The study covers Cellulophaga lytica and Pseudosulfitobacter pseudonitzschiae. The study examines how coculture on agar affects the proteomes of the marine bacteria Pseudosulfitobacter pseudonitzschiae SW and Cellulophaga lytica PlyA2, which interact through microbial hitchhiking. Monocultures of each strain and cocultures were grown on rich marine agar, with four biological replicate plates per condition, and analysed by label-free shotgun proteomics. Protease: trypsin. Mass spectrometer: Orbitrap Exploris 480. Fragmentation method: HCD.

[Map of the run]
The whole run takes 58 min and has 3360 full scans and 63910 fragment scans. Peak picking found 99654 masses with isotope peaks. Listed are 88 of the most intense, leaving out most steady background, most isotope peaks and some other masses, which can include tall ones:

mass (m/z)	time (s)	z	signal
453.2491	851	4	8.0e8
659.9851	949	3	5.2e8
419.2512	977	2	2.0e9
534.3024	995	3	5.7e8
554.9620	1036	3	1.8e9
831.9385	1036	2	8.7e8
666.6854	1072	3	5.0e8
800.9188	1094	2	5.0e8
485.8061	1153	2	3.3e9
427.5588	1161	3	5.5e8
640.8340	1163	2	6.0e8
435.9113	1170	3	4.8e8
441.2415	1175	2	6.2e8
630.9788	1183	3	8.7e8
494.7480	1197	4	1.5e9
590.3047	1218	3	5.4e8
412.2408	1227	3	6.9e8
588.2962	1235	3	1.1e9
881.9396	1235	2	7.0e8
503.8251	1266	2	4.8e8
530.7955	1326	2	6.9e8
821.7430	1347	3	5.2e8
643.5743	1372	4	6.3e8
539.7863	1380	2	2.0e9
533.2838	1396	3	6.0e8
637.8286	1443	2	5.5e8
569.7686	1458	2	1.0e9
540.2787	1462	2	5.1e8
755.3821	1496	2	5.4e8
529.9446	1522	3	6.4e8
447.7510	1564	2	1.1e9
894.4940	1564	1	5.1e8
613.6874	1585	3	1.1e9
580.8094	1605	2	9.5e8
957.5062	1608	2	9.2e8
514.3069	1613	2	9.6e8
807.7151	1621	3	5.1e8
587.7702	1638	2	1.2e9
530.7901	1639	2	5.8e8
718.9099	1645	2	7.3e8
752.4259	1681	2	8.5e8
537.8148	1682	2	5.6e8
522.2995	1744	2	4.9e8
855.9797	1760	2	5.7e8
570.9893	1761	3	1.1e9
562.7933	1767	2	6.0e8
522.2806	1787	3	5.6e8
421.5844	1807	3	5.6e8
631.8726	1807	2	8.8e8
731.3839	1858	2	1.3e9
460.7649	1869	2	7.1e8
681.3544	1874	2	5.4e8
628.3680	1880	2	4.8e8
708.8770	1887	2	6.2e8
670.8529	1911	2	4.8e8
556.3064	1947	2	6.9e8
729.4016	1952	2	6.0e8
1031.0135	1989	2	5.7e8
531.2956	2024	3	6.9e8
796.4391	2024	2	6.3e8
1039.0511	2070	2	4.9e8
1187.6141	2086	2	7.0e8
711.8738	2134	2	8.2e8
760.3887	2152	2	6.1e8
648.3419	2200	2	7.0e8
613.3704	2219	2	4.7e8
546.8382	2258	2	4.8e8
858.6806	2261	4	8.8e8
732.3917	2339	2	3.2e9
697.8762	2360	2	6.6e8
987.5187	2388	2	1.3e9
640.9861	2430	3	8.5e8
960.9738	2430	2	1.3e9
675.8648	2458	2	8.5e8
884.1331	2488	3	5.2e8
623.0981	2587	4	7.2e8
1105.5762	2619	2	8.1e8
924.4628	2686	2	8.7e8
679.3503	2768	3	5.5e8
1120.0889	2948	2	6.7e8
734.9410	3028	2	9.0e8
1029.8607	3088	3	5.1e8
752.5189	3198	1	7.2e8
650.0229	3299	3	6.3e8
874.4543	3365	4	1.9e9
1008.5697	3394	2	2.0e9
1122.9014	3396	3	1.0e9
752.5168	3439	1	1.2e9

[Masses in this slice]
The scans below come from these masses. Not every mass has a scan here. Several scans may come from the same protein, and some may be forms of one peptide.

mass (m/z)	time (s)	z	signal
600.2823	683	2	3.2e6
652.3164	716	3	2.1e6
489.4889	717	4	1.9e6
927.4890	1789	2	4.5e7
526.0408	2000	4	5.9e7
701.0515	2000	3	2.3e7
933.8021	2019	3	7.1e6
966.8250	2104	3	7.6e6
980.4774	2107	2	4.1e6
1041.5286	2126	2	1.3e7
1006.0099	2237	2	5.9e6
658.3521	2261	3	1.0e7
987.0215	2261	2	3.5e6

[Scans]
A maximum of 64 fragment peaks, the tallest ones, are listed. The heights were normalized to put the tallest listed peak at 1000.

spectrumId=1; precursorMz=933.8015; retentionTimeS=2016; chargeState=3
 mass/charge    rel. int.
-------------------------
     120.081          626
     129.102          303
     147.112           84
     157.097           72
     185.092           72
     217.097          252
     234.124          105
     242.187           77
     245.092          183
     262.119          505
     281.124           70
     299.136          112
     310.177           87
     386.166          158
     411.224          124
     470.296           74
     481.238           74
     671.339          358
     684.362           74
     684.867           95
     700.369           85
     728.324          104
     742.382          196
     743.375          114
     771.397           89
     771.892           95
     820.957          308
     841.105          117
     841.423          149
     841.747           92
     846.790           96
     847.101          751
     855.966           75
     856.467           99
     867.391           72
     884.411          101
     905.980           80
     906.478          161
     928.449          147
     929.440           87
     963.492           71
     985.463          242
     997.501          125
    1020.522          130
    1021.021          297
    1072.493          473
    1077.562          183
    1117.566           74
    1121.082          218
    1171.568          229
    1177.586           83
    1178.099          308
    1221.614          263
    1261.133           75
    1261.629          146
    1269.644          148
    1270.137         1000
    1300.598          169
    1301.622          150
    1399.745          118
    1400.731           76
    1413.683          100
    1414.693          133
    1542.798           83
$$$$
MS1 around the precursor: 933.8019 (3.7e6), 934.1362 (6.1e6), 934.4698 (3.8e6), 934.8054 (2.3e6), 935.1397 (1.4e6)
Annotation: imm. F at 120.081 | y1-H2O at 129.102 | y1 at 147.112 | a2 at 234.124 | b2-NH3 at 245.092 | b2 at 262.119 | NPS-H2O internal at 281.124 | NPS internal at 299.136 | y2 at 310.177 | PSNS internal at 386.166 | y3 at 411.224 | KLEV internal at 470.296 | y5 at 671.339 | y6 at 742.382 | y14^2 at 771.397 | y14^2 13C at 771.892 | y17^2 at 905.980 | y17^2 13C at 906.478 | y8 at 928.449 | y18^2 at 963.492 | y9 at 985.463 | y19^2 at 1020.522 | y19^2 13C at 1021.021 | y10 at 1072.493 | y11 at 1171.568 | y22^2 at 1177.586 | y24-NH3^2 at 1261.133 | y24-NH3^2 13C at 1261.629 | y24^2 at 1269.644 | y12 at 1300.598 | y13 at 1413.683 | y13 13C at 1414.693
Peptide: FNPSNSINDGVIKLEVSGGEAPYTYK [almost certain]
From: Amino acid carrier protein (Celly_0537, F0RA43)

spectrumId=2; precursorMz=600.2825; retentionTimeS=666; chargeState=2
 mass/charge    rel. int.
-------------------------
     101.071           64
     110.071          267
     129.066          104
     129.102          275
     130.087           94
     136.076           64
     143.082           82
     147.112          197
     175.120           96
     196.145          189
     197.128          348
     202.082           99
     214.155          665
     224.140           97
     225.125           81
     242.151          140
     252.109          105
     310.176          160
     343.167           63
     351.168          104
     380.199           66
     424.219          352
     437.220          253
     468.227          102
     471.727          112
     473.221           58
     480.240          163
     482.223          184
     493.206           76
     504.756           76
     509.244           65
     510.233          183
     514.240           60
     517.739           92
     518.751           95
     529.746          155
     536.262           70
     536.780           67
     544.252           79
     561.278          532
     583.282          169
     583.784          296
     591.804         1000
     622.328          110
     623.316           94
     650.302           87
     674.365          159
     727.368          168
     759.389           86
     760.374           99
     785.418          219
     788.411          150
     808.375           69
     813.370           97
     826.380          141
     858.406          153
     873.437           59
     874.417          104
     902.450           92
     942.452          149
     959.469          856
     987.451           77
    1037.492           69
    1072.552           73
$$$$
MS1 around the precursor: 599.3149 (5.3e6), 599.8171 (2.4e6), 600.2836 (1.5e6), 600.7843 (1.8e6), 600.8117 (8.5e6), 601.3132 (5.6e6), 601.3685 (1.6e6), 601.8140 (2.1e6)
Annotation: nothing assigned
Peptide: not identified
Seems to contain ions of: QIGNNIHNYK, charge 2, m/z 600.81; its peaks: y1 at 147.112 | b2 at 242.151 | y2 at 310.176 | y3 at 424.219 | y4 at 561.278 | y5 at 674.365 | y6 at 788.411 | y7 at 902.450 | y8 at 959.469 | y9 at 1072.552

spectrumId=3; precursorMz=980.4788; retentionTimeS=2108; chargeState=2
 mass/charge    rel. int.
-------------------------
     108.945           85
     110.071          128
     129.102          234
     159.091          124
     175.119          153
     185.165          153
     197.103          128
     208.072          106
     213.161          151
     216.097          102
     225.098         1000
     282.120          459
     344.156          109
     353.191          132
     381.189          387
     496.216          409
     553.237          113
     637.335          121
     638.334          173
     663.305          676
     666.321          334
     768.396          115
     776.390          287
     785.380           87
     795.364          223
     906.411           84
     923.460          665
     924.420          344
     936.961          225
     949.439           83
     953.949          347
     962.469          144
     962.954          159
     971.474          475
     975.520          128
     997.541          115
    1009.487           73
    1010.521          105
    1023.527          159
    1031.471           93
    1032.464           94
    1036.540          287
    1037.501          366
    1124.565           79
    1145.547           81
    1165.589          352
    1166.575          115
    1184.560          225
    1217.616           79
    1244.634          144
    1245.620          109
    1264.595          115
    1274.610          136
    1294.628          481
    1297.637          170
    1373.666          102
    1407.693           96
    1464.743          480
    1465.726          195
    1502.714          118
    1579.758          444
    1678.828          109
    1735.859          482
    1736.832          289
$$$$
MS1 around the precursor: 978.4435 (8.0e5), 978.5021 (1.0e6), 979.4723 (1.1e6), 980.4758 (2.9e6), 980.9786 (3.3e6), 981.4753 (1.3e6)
Annotation: nothing assigned
Peptide: not identified

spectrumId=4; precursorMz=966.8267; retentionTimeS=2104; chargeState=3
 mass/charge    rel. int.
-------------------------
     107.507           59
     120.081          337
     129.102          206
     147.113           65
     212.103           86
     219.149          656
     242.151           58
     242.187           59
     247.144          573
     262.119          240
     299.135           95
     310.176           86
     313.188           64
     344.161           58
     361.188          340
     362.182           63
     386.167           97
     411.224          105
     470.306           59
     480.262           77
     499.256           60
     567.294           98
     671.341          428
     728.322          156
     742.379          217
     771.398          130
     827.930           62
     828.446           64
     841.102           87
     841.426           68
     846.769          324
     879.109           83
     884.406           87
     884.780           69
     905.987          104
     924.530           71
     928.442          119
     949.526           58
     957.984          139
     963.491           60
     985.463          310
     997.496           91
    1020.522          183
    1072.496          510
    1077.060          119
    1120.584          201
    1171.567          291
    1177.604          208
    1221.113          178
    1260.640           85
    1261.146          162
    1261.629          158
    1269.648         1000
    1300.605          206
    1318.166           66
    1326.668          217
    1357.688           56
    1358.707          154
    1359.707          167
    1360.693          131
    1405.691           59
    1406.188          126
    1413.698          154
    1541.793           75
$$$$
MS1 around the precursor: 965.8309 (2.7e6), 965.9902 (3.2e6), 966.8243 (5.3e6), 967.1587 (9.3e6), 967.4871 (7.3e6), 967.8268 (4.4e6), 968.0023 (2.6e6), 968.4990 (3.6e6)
Relative to scan 1, the neutral mass is about 99.08 Da heavier. The peaks in common include that scan's y12, y13, y14^2, y17^2, y18^2, y19^2, y22^2 and y24^2. Moved by the same mass: that scan's b2 to 361.188 (b3 here).
Annotation: imm. F at 120.081 | y1-H2O at 129.102 | y1 at 147.113 | NP internal at 212.103 | a2 at 219.149 | IK internal at 242.187 | b2 at 247.144 | FN internal at 262.119 | NPS internal at 299.135 | y2 at 310.176 | b3-NH3 at 344.161 | b3 at 361.188 | PSNS internal at 386.167 | y3 at 411.224 | PSNSI internal at 499.256 | y5 at 671.341 | y6 at 742.379 | y14^2 at 771.398 | y15^2 at 827.930 | b8-H2O at 841.426 | y24^3 at 846.769 | y25^3 at 884.780 | y17^2 at 905.987 | y8 at 928.442 | y18^2 at 963.491 | y9 at 985.463 | y19^2 at 1020.522 | y10 at 1072.496 | y20^2 at 1077.060 | y21^2 at 1120.584 | y11 at 1171.567 | y22^2 at 1177.604 | y23^2 at 1221.113 | y24-H2O^2 at 1260.640 | y24-H2O^2 13C at 1261.146 | y24^2 at 1269.648 | y12 at 1300.605 | y25-NH3^2 at 1318.166 | y25^2 at 1326.668 | b13 at 1357.688 | y13 at 1413.698 | y14 at 1541.793
Peptide: VFNPSNSINDGVIKLEVSGGEAPYTYK [almost certain]
From: Amino acid carrier protein (Celly_0537, F0RA43)

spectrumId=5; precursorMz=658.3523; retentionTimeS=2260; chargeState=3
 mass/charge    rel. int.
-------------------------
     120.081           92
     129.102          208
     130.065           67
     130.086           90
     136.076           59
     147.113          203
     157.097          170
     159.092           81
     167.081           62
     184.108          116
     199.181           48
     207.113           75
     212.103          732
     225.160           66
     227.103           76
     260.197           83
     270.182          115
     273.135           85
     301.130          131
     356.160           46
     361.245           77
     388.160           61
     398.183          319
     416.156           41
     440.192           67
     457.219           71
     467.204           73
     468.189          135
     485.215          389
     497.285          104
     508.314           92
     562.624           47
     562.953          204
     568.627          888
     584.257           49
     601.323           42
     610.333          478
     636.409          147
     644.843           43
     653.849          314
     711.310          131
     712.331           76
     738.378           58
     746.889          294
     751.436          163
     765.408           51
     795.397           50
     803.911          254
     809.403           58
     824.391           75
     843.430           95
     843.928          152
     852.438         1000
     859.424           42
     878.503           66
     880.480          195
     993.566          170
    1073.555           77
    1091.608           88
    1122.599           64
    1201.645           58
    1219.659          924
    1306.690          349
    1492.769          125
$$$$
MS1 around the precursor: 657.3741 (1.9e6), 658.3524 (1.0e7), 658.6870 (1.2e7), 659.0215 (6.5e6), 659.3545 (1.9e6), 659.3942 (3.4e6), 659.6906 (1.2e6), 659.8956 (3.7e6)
Annotation: imm. F at 120.081 | a2 at 129.102 | y1-NH3 at 130.086 | y1 at 147.113 | b2 at 157.097 | imm. W at 159.092 | PN-CO internal at 184.108 | PN internal at 212.103 | PE internal at 227.103 | y2 at 260.197 | b3 at 270.182 | NW-CO internal at 273.135 | NW internal at 301.130 | y3 at 361.245 | NWS internal at 388.160 | PNW internal at 398.183 | PNWS internal at 485.215 | y8^2 at 497.285 | y4 at 508.314 | y14^3 at 568.627 | PELED internal at 584.257 | y10-H2O^2 at 601.323 | y10^2 at 610.333 | y5 at 636.409 | y11-H2O^2 at 644.843 | y11^2 at 653.849 | PNWSPE internal at 711.310 | y12-NH3^2 at 738.378 | y12^2 at 746.889 | y6 at 751.436 | y13-NH3^2 at 795.397 | y13^2 at 803.911 | y14-H2O^2 at 843.430 | y14-NH3^2 at 843.928 | y14^2 at 852.438 | y7 at 880.480 | y8 at 993.566 | y9 at 1122.599 | y10-H2O at 1201.645 | y10 at 1219.659 | y11 at 1306.690 | y12 at 1492.769
Peptide: VGIPNWSPELEDKFTLK [almost certain]
From: Amino acid carrier protein (Celly_0537, F0RA43)

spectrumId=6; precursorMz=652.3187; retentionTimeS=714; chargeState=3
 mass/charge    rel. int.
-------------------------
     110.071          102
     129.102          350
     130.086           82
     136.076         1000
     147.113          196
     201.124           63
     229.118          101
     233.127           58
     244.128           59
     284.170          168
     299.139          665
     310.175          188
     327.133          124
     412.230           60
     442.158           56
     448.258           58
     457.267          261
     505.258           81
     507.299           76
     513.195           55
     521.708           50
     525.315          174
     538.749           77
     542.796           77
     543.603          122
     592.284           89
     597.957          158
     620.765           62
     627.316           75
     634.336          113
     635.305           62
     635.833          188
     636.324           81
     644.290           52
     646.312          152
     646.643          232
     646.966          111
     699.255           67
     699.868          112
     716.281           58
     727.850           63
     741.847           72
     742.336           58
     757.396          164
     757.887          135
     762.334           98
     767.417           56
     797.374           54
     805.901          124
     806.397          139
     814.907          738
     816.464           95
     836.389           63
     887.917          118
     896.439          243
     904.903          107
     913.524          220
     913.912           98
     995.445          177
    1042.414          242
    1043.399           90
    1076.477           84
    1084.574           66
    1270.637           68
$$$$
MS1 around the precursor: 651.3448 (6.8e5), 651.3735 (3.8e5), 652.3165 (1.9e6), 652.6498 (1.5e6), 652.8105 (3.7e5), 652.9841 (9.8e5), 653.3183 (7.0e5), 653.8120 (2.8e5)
Annotation: imm. H at 110.071 | y1-H2O at 129.102 | y1-NH3 at 130.086 | imm. Y at 136.076 | y1 at 147.113 | DK internal at 244.128 | y2 at 284.170 | a2 at 299.139 | b2 at 327.133 | y3 at 412.230 | b3 at 442.158 | y7^2 at 457.267 | y4-H2O at 507.299 | b9-NH3^2 at 513.195 | b9^2 at 521.708 | y4 at 525.315 | y9^2 at 542.796 | y14^3 at 543.603 | y15^3 at 597.957 | y11-NH3^2 at 627.316 | y11^2 at 635.833 | precursor-H2O^3 at 646.312 | precursor-NH3^3 at 646.643 | y12^2 at 699.868 | y13^2 at 757.396 | PYKIQH internal at 767.417 | y14-H2O^2 at 805.901 | y14-NH3^2 at 806.397 | y14^2 at 814.907 | y6 at 816.464 | b14^2 at 836.389 | y15-NH3^2 at 887.917 | y15^2 at 896.439 | b15^2 at 904.903 | y7 at 913.524 | b9 at 1042.414 | y9 at 1084.574 | y11 at 1270.637
Peptide: YYDDKGEGNPYKIQHK [almost certain]
From: Riboflavin synthase subunit beta (Celly_0258, F0RH55)

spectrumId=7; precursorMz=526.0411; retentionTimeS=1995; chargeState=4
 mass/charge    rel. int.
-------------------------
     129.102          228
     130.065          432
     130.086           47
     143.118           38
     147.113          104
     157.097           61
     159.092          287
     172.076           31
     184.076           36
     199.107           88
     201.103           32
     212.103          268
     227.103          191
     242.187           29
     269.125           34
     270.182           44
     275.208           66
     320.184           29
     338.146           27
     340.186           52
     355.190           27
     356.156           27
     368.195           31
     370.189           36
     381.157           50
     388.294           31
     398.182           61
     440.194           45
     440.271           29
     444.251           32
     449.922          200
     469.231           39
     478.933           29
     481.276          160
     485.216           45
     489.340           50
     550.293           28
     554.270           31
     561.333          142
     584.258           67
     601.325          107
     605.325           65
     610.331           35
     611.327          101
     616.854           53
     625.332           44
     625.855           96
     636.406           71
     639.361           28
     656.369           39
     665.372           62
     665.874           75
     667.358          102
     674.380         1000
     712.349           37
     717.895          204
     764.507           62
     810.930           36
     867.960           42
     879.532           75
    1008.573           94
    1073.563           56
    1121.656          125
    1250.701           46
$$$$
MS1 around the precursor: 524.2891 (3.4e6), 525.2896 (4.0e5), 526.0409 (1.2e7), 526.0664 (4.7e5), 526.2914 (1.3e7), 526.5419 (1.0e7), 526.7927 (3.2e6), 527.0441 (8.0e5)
Compared with scan 5, the neutral mass is about 128.10 Da heavier. The peaks in common include scan 5's b2, b3 and y1. Shifted by that mass: scan 5's y2 to 388.294 (y3 here), y3 to 489.340 (y4 here), y4 to 636.406 (y5 here), y5 to 764.507 (y6 here), y6 to 879.532 (y7 here).
Annotation: a2 at 129.102 | y1-NH3 at 130.086 | y1 at 147.113 | b2 at 157.097 | imm. W at 159.092 | PE-CO internal at 199.107 | PN internal at 212.103 | PE internal at 227.103 | a3 at 242.187 | b3 at 270.182 | y2 at 275.208 | PEL internal at 340.186 | y3 at 388.294 | PNW internal at 398.182 | y7^2 at 440.271 | y11^3 at 449.922 | PELE internal at 469.231 | y12^3 at 478.933 | b5 at 481.276 | PNWS internal at 485.216 | y4 at 489.340 | y9^2 at 561.333 | PELED internal at 584.258 | y15^3 at 611.327 | y10-H2O^2 at 616.854 | y10^2 at 625.855 | y5 at 636.406 | a6 at 639.361 | y11-H2O^2 at 665.372 | y11-NH3^2 at 665.874 | b6 at 667.358 | y11^2 at 674.380 | PELEDK internal at 712.349 | y12^2 at 717.895 | y6 at 764.507 | y13^2 at 810.930 | y14^2 at 867.960 | y7 at 879.532 | y8 at 1008.573 | y9 at 1121.656 | y10 at 1250.701
Peptide: VGIPNWSPELEDKFTLKK [almost certain]
From: Amino acid carrier protein (Celly_0537, F0RA43)

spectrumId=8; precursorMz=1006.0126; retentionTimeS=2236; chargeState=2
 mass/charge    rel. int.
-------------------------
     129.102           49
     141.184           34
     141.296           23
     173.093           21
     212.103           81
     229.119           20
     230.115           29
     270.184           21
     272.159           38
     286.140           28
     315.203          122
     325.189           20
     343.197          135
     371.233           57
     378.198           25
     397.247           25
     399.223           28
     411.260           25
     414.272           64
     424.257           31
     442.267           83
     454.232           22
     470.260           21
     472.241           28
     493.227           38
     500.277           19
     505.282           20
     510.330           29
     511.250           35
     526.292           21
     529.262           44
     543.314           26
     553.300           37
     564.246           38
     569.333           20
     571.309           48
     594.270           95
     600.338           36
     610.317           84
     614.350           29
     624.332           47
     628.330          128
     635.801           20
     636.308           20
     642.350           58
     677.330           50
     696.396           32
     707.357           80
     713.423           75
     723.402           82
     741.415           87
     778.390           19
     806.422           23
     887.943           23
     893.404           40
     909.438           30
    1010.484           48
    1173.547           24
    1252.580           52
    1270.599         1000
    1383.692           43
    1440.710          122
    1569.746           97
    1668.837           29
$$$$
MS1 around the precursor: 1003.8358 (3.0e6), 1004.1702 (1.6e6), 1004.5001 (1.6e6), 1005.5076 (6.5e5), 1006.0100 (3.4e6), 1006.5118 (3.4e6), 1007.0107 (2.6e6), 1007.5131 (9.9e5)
Annotation: y1-H2O at 129.102 | b2 at 173.093 | b3-H2O at 212.103 | VE internal at 229.119 | b3 at 230.115 | GLV internal at 270.184 | TGL internal at 272.159 | VEG internal at 286.140 | a4 at 315.203 | b4-H2O at 325.189 | b4 at 343.197 | y4 at 378.198 | GLVE internal at 399.223 | a5 at 414.272 | b5-H2O at 424.257 | b5 at 442.267 | y5 at 493.227 | a6 at 543.314 | b6-H2O at 553.300 | PYTCV internal at 564.246 | b6 at 571.309 | y6 at 594.270 | a7 at 600.338 | b7-H2O at 610.317 | b7 at 628.330 | y12^2 at 635.801 | y12^2 13C at 636.308 | PYTCVI internal at 677.330 | y7 at 707.357 | a8 at 713.423 | b8-H2O at 723.402 | b8 at 741.415 | y8 at 806.422 | y9 at 909.438 | y10 at 1010.484 | y11 at 1173.547 | y12-H2O at 1252.580 | y12 at 1270.599 | y13 at 1383.692 | y14 at 1440.710 | y15 at 1569.746 | y16 at 1668.837
Peptide: ATGLVEGIPYTCVITDSSGK [highly likely]
From: Amino acid carrier protein (Celly_0537, F0RA43)

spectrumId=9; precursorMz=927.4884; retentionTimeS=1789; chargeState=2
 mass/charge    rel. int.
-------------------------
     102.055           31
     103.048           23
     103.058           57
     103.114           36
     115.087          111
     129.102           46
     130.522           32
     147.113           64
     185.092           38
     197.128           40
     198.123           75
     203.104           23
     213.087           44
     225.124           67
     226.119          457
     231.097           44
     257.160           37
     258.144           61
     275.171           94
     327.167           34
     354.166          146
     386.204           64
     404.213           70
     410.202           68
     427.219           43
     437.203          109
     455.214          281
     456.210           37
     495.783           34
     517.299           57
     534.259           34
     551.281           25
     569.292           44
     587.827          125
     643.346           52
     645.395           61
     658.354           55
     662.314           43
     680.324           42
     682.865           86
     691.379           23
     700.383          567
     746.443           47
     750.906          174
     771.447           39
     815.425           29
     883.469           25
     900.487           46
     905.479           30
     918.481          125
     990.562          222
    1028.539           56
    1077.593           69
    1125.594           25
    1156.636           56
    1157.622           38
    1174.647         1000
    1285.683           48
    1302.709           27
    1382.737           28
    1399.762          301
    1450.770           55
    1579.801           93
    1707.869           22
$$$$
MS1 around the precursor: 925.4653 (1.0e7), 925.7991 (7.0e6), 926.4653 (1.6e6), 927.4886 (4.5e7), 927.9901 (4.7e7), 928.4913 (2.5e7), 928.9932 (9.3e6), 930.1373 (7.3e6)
Annotation: nothing assigned
Peptide: no peptide assigned

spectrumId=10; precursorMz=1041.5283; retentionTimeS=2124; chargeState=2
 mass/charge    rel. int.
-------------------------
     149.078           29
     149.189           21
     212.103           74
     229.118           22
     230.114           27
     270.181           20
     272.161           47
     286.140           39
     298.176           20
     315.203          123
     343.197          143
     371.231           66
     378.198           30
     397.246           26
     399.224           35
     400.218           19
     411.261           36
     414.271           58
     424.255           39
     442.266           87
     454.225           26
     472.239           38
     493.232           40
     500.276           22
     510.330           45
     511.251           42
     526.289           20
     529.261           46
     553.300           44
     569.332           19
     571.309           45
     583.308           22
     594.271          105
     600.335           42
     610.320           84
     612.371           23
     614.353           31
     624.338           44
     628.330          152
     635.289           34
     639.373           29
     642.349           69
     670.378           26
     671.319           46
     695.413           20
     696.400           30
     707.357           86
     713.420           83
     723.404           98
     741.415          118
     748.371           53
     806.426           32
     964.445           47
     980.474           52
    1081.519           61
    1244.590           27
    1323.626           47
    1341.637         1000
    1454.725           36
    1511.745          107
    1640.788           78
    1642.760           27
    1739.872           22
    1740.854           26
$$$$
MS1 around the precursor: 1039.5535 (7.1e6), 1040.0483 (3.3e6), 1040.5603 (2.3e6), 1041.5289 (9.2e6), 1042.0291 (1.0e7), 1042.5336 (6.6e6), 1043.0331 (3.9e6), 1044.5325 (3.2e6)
Relative to scan 8, the neutral mass is about 71.03 Da heavier. The peaks in common include scan 8's b5, b6, b7, b8, y4, y6, y7 and y8. Moved by the same mass, divided by the ion's charge: that scan's y9 to 980.474, y10 to 1081.519, y11 to 1244.590, y12 to 1341.637, y12^2 to 671.319.
Annotation: b3-H2O at 212.103 | VE internal at 229.118 | b3 at 230.114 | GLV internal at 270.181 | TGL internal at 272.161 | VEG internal at 286.140 | a4 at 315.203 | b4 at 343.197 | TGLV internal at 371.231 | y4 at 378.198 | GLVE internal at 399.224 | a5 at 414.271 | b5-H2O at 424.255 | b5 at 442.266 | b6-H2O at 553.300 | b6 at 571.309 | y6 at 594.271 | a7 at 600.335 | b7-H2O at 610.320 | b7 at 628.330 | PYTC[+71.0371]V internal at 635.289 | y12^2 at 671.319 | y7 at 707.357 | a8 at 713.420 | b8-H2O at 723.404 | b8 at 741.415 | PYTC[+71.0371]VI internal at 748.371 | y8 at 806.426 | y9 at 980.474 | y10 at 1081.519 | y11 at 1244.590 | y12-H2O at 1323.626 | y12 at 1341.637 | y13 at 1454.725 | y14 at 1511.745 | y15 at 1640.788
Peptide: ATGLVEGIPYTC[+71.0371]VITDSSGK [highly likely]
From: Amino acid carrier protein (Celly_0537, F0RA43)

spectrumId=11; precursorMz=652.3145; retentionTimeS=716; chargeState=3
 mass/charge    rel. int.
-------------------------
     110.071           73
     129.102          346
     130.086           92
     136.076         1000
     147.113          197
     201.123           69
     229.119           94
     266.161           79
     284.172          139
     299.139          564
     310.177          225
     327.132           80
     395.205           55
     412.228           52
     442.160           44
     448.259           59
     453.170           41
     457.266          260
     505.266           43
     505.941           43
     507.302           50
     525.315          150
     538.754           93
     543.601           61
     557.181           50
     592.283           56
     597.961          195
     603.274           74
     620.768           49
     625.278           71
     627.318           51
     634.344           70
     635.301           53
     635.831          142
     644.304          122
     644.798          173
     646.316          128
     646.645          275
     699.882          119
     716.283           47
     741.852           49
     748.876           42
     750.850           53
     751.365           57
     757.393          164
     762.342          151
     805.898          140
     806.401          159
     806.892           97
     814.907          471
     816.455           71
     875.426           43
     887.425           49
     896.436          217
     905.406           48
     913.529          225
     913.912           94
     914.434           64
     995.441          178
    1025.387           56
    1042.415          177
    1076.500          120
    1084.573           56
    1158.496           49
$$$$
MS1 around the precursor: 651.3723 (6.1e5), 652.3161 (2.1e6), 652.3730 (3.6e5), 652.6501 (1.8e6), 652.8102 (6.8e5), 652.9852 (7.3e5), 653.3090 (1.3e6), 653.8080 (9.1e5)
Same precursor as scan 6 and at about the same time. Recurring here: scan 6's y7^2, y9, y11^2, y12^2, y13^2, y14^2, y15^2 and y15^3.
Annotation: imm. H at 110.071 | y1-H2O at 129.102 | y1-NH3 at 130.086 | imm. Y at 136.076 | y1 at 147.113 | y2-H2O at 266.161 | y2 at 284.172 | a2 at 299.139 | b2 at 327.132 | y3-NH3 at 395.205 | y3 at 412.228 | b3 at 442.160 | y7^2 at 457.266 | y13^3 at 505.266 | y4-H2O at 507.302 | y4 at 525.315 | b4 at 557.181 | y15^3 at 597.961 | y11-NH3^2 at 627.318 | y11^2 at 635.831 | precursor-H2O^3 at 646.316 | precursor-NH3^3 at 646.645 | y12^2 at 699.882 | y13-NH3^2 at 748.876 | y13^2 at 757.393 | y14-H2O^2 at 805.898 | y14-NH3^2 at 806.401 | y14^2 at 814.907 | y15-H2O^2 at 887.425 | y15^2 at 896.436 | y7 at 913.529 | b9-NH3 at 1025.387 | b9 at 1042.415 | y9 at 1084.573
Peptide: YYDDKGEGNPYKIQHK [almost certain]
From: Riboflavin synthase subunit beta (Celly_0258, F0RH55)
Probably co-isolated: VENSIHAEDYK, charge 2, m/z 652.81; its peaks: b2 at 229.119 | y2 at 310.177 | y6 at 762.342 | y7 at 875.426 | b9 at 995.441 | y9 at 1076.500

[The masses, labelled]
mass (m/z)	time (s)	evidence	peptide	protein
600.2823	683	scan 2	unlabelled	-
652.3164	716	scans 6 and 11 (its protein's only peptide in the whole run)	YYDDKGEGNPYKIQHK	Riboflavin synthase subunit beta (F0RH55) (rests on one peptide)
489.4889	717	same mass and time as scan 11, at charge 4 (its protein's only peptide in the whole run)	YYDDKGEGNPYKIQHK	Riboflavin synthase subunit beta (F0RH55) (rests on one peptide)
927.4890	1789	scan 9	unlabelled	-
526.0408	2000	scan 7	VGIPNWSPELEDKFTLKK	Amino acid carrier protein (F0RA43)
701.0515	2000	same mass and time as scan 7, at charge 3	VGIPNWSPELEDKFTLKK	Amino acid carrier protein (F0RA43)
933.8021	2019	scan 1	FNPSNSINDGVIKLEVSGGEAPYTYK	Amino acid carrier protein (F0RA43)
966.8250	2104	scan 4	VFNPSNSINDGVIKLEVSGGEAPYTYK	Amino acid carrier protein (F0RA43)
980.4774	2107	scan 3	unlabelled	-
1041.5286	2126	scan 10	ATGLVEGIPYTC[+71.0371]VITDSSGK	Amino acid carrier protein (F0RA43)
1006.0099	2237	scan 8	ATGLVEGIPYTCVITDSSGK	Amino acid carrier protein (F0RA43)
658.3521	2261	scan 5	VGIPNWSPELEDKFTLK	Amino acid carrier protein (F0RA43)
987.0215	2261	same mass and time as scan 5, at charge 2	VGIPNWSPELEDKFTLK	Amino acid carrier protein (F0RA43)

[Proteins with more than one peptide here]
- Scans 1, 4, 5, 7, 8 and 10: 5 peptides of Amino acid carrier protein (Celly_0537, F0RA43). These scans cover residues 27-53, 66-85 and 139-156 of its 690 residues.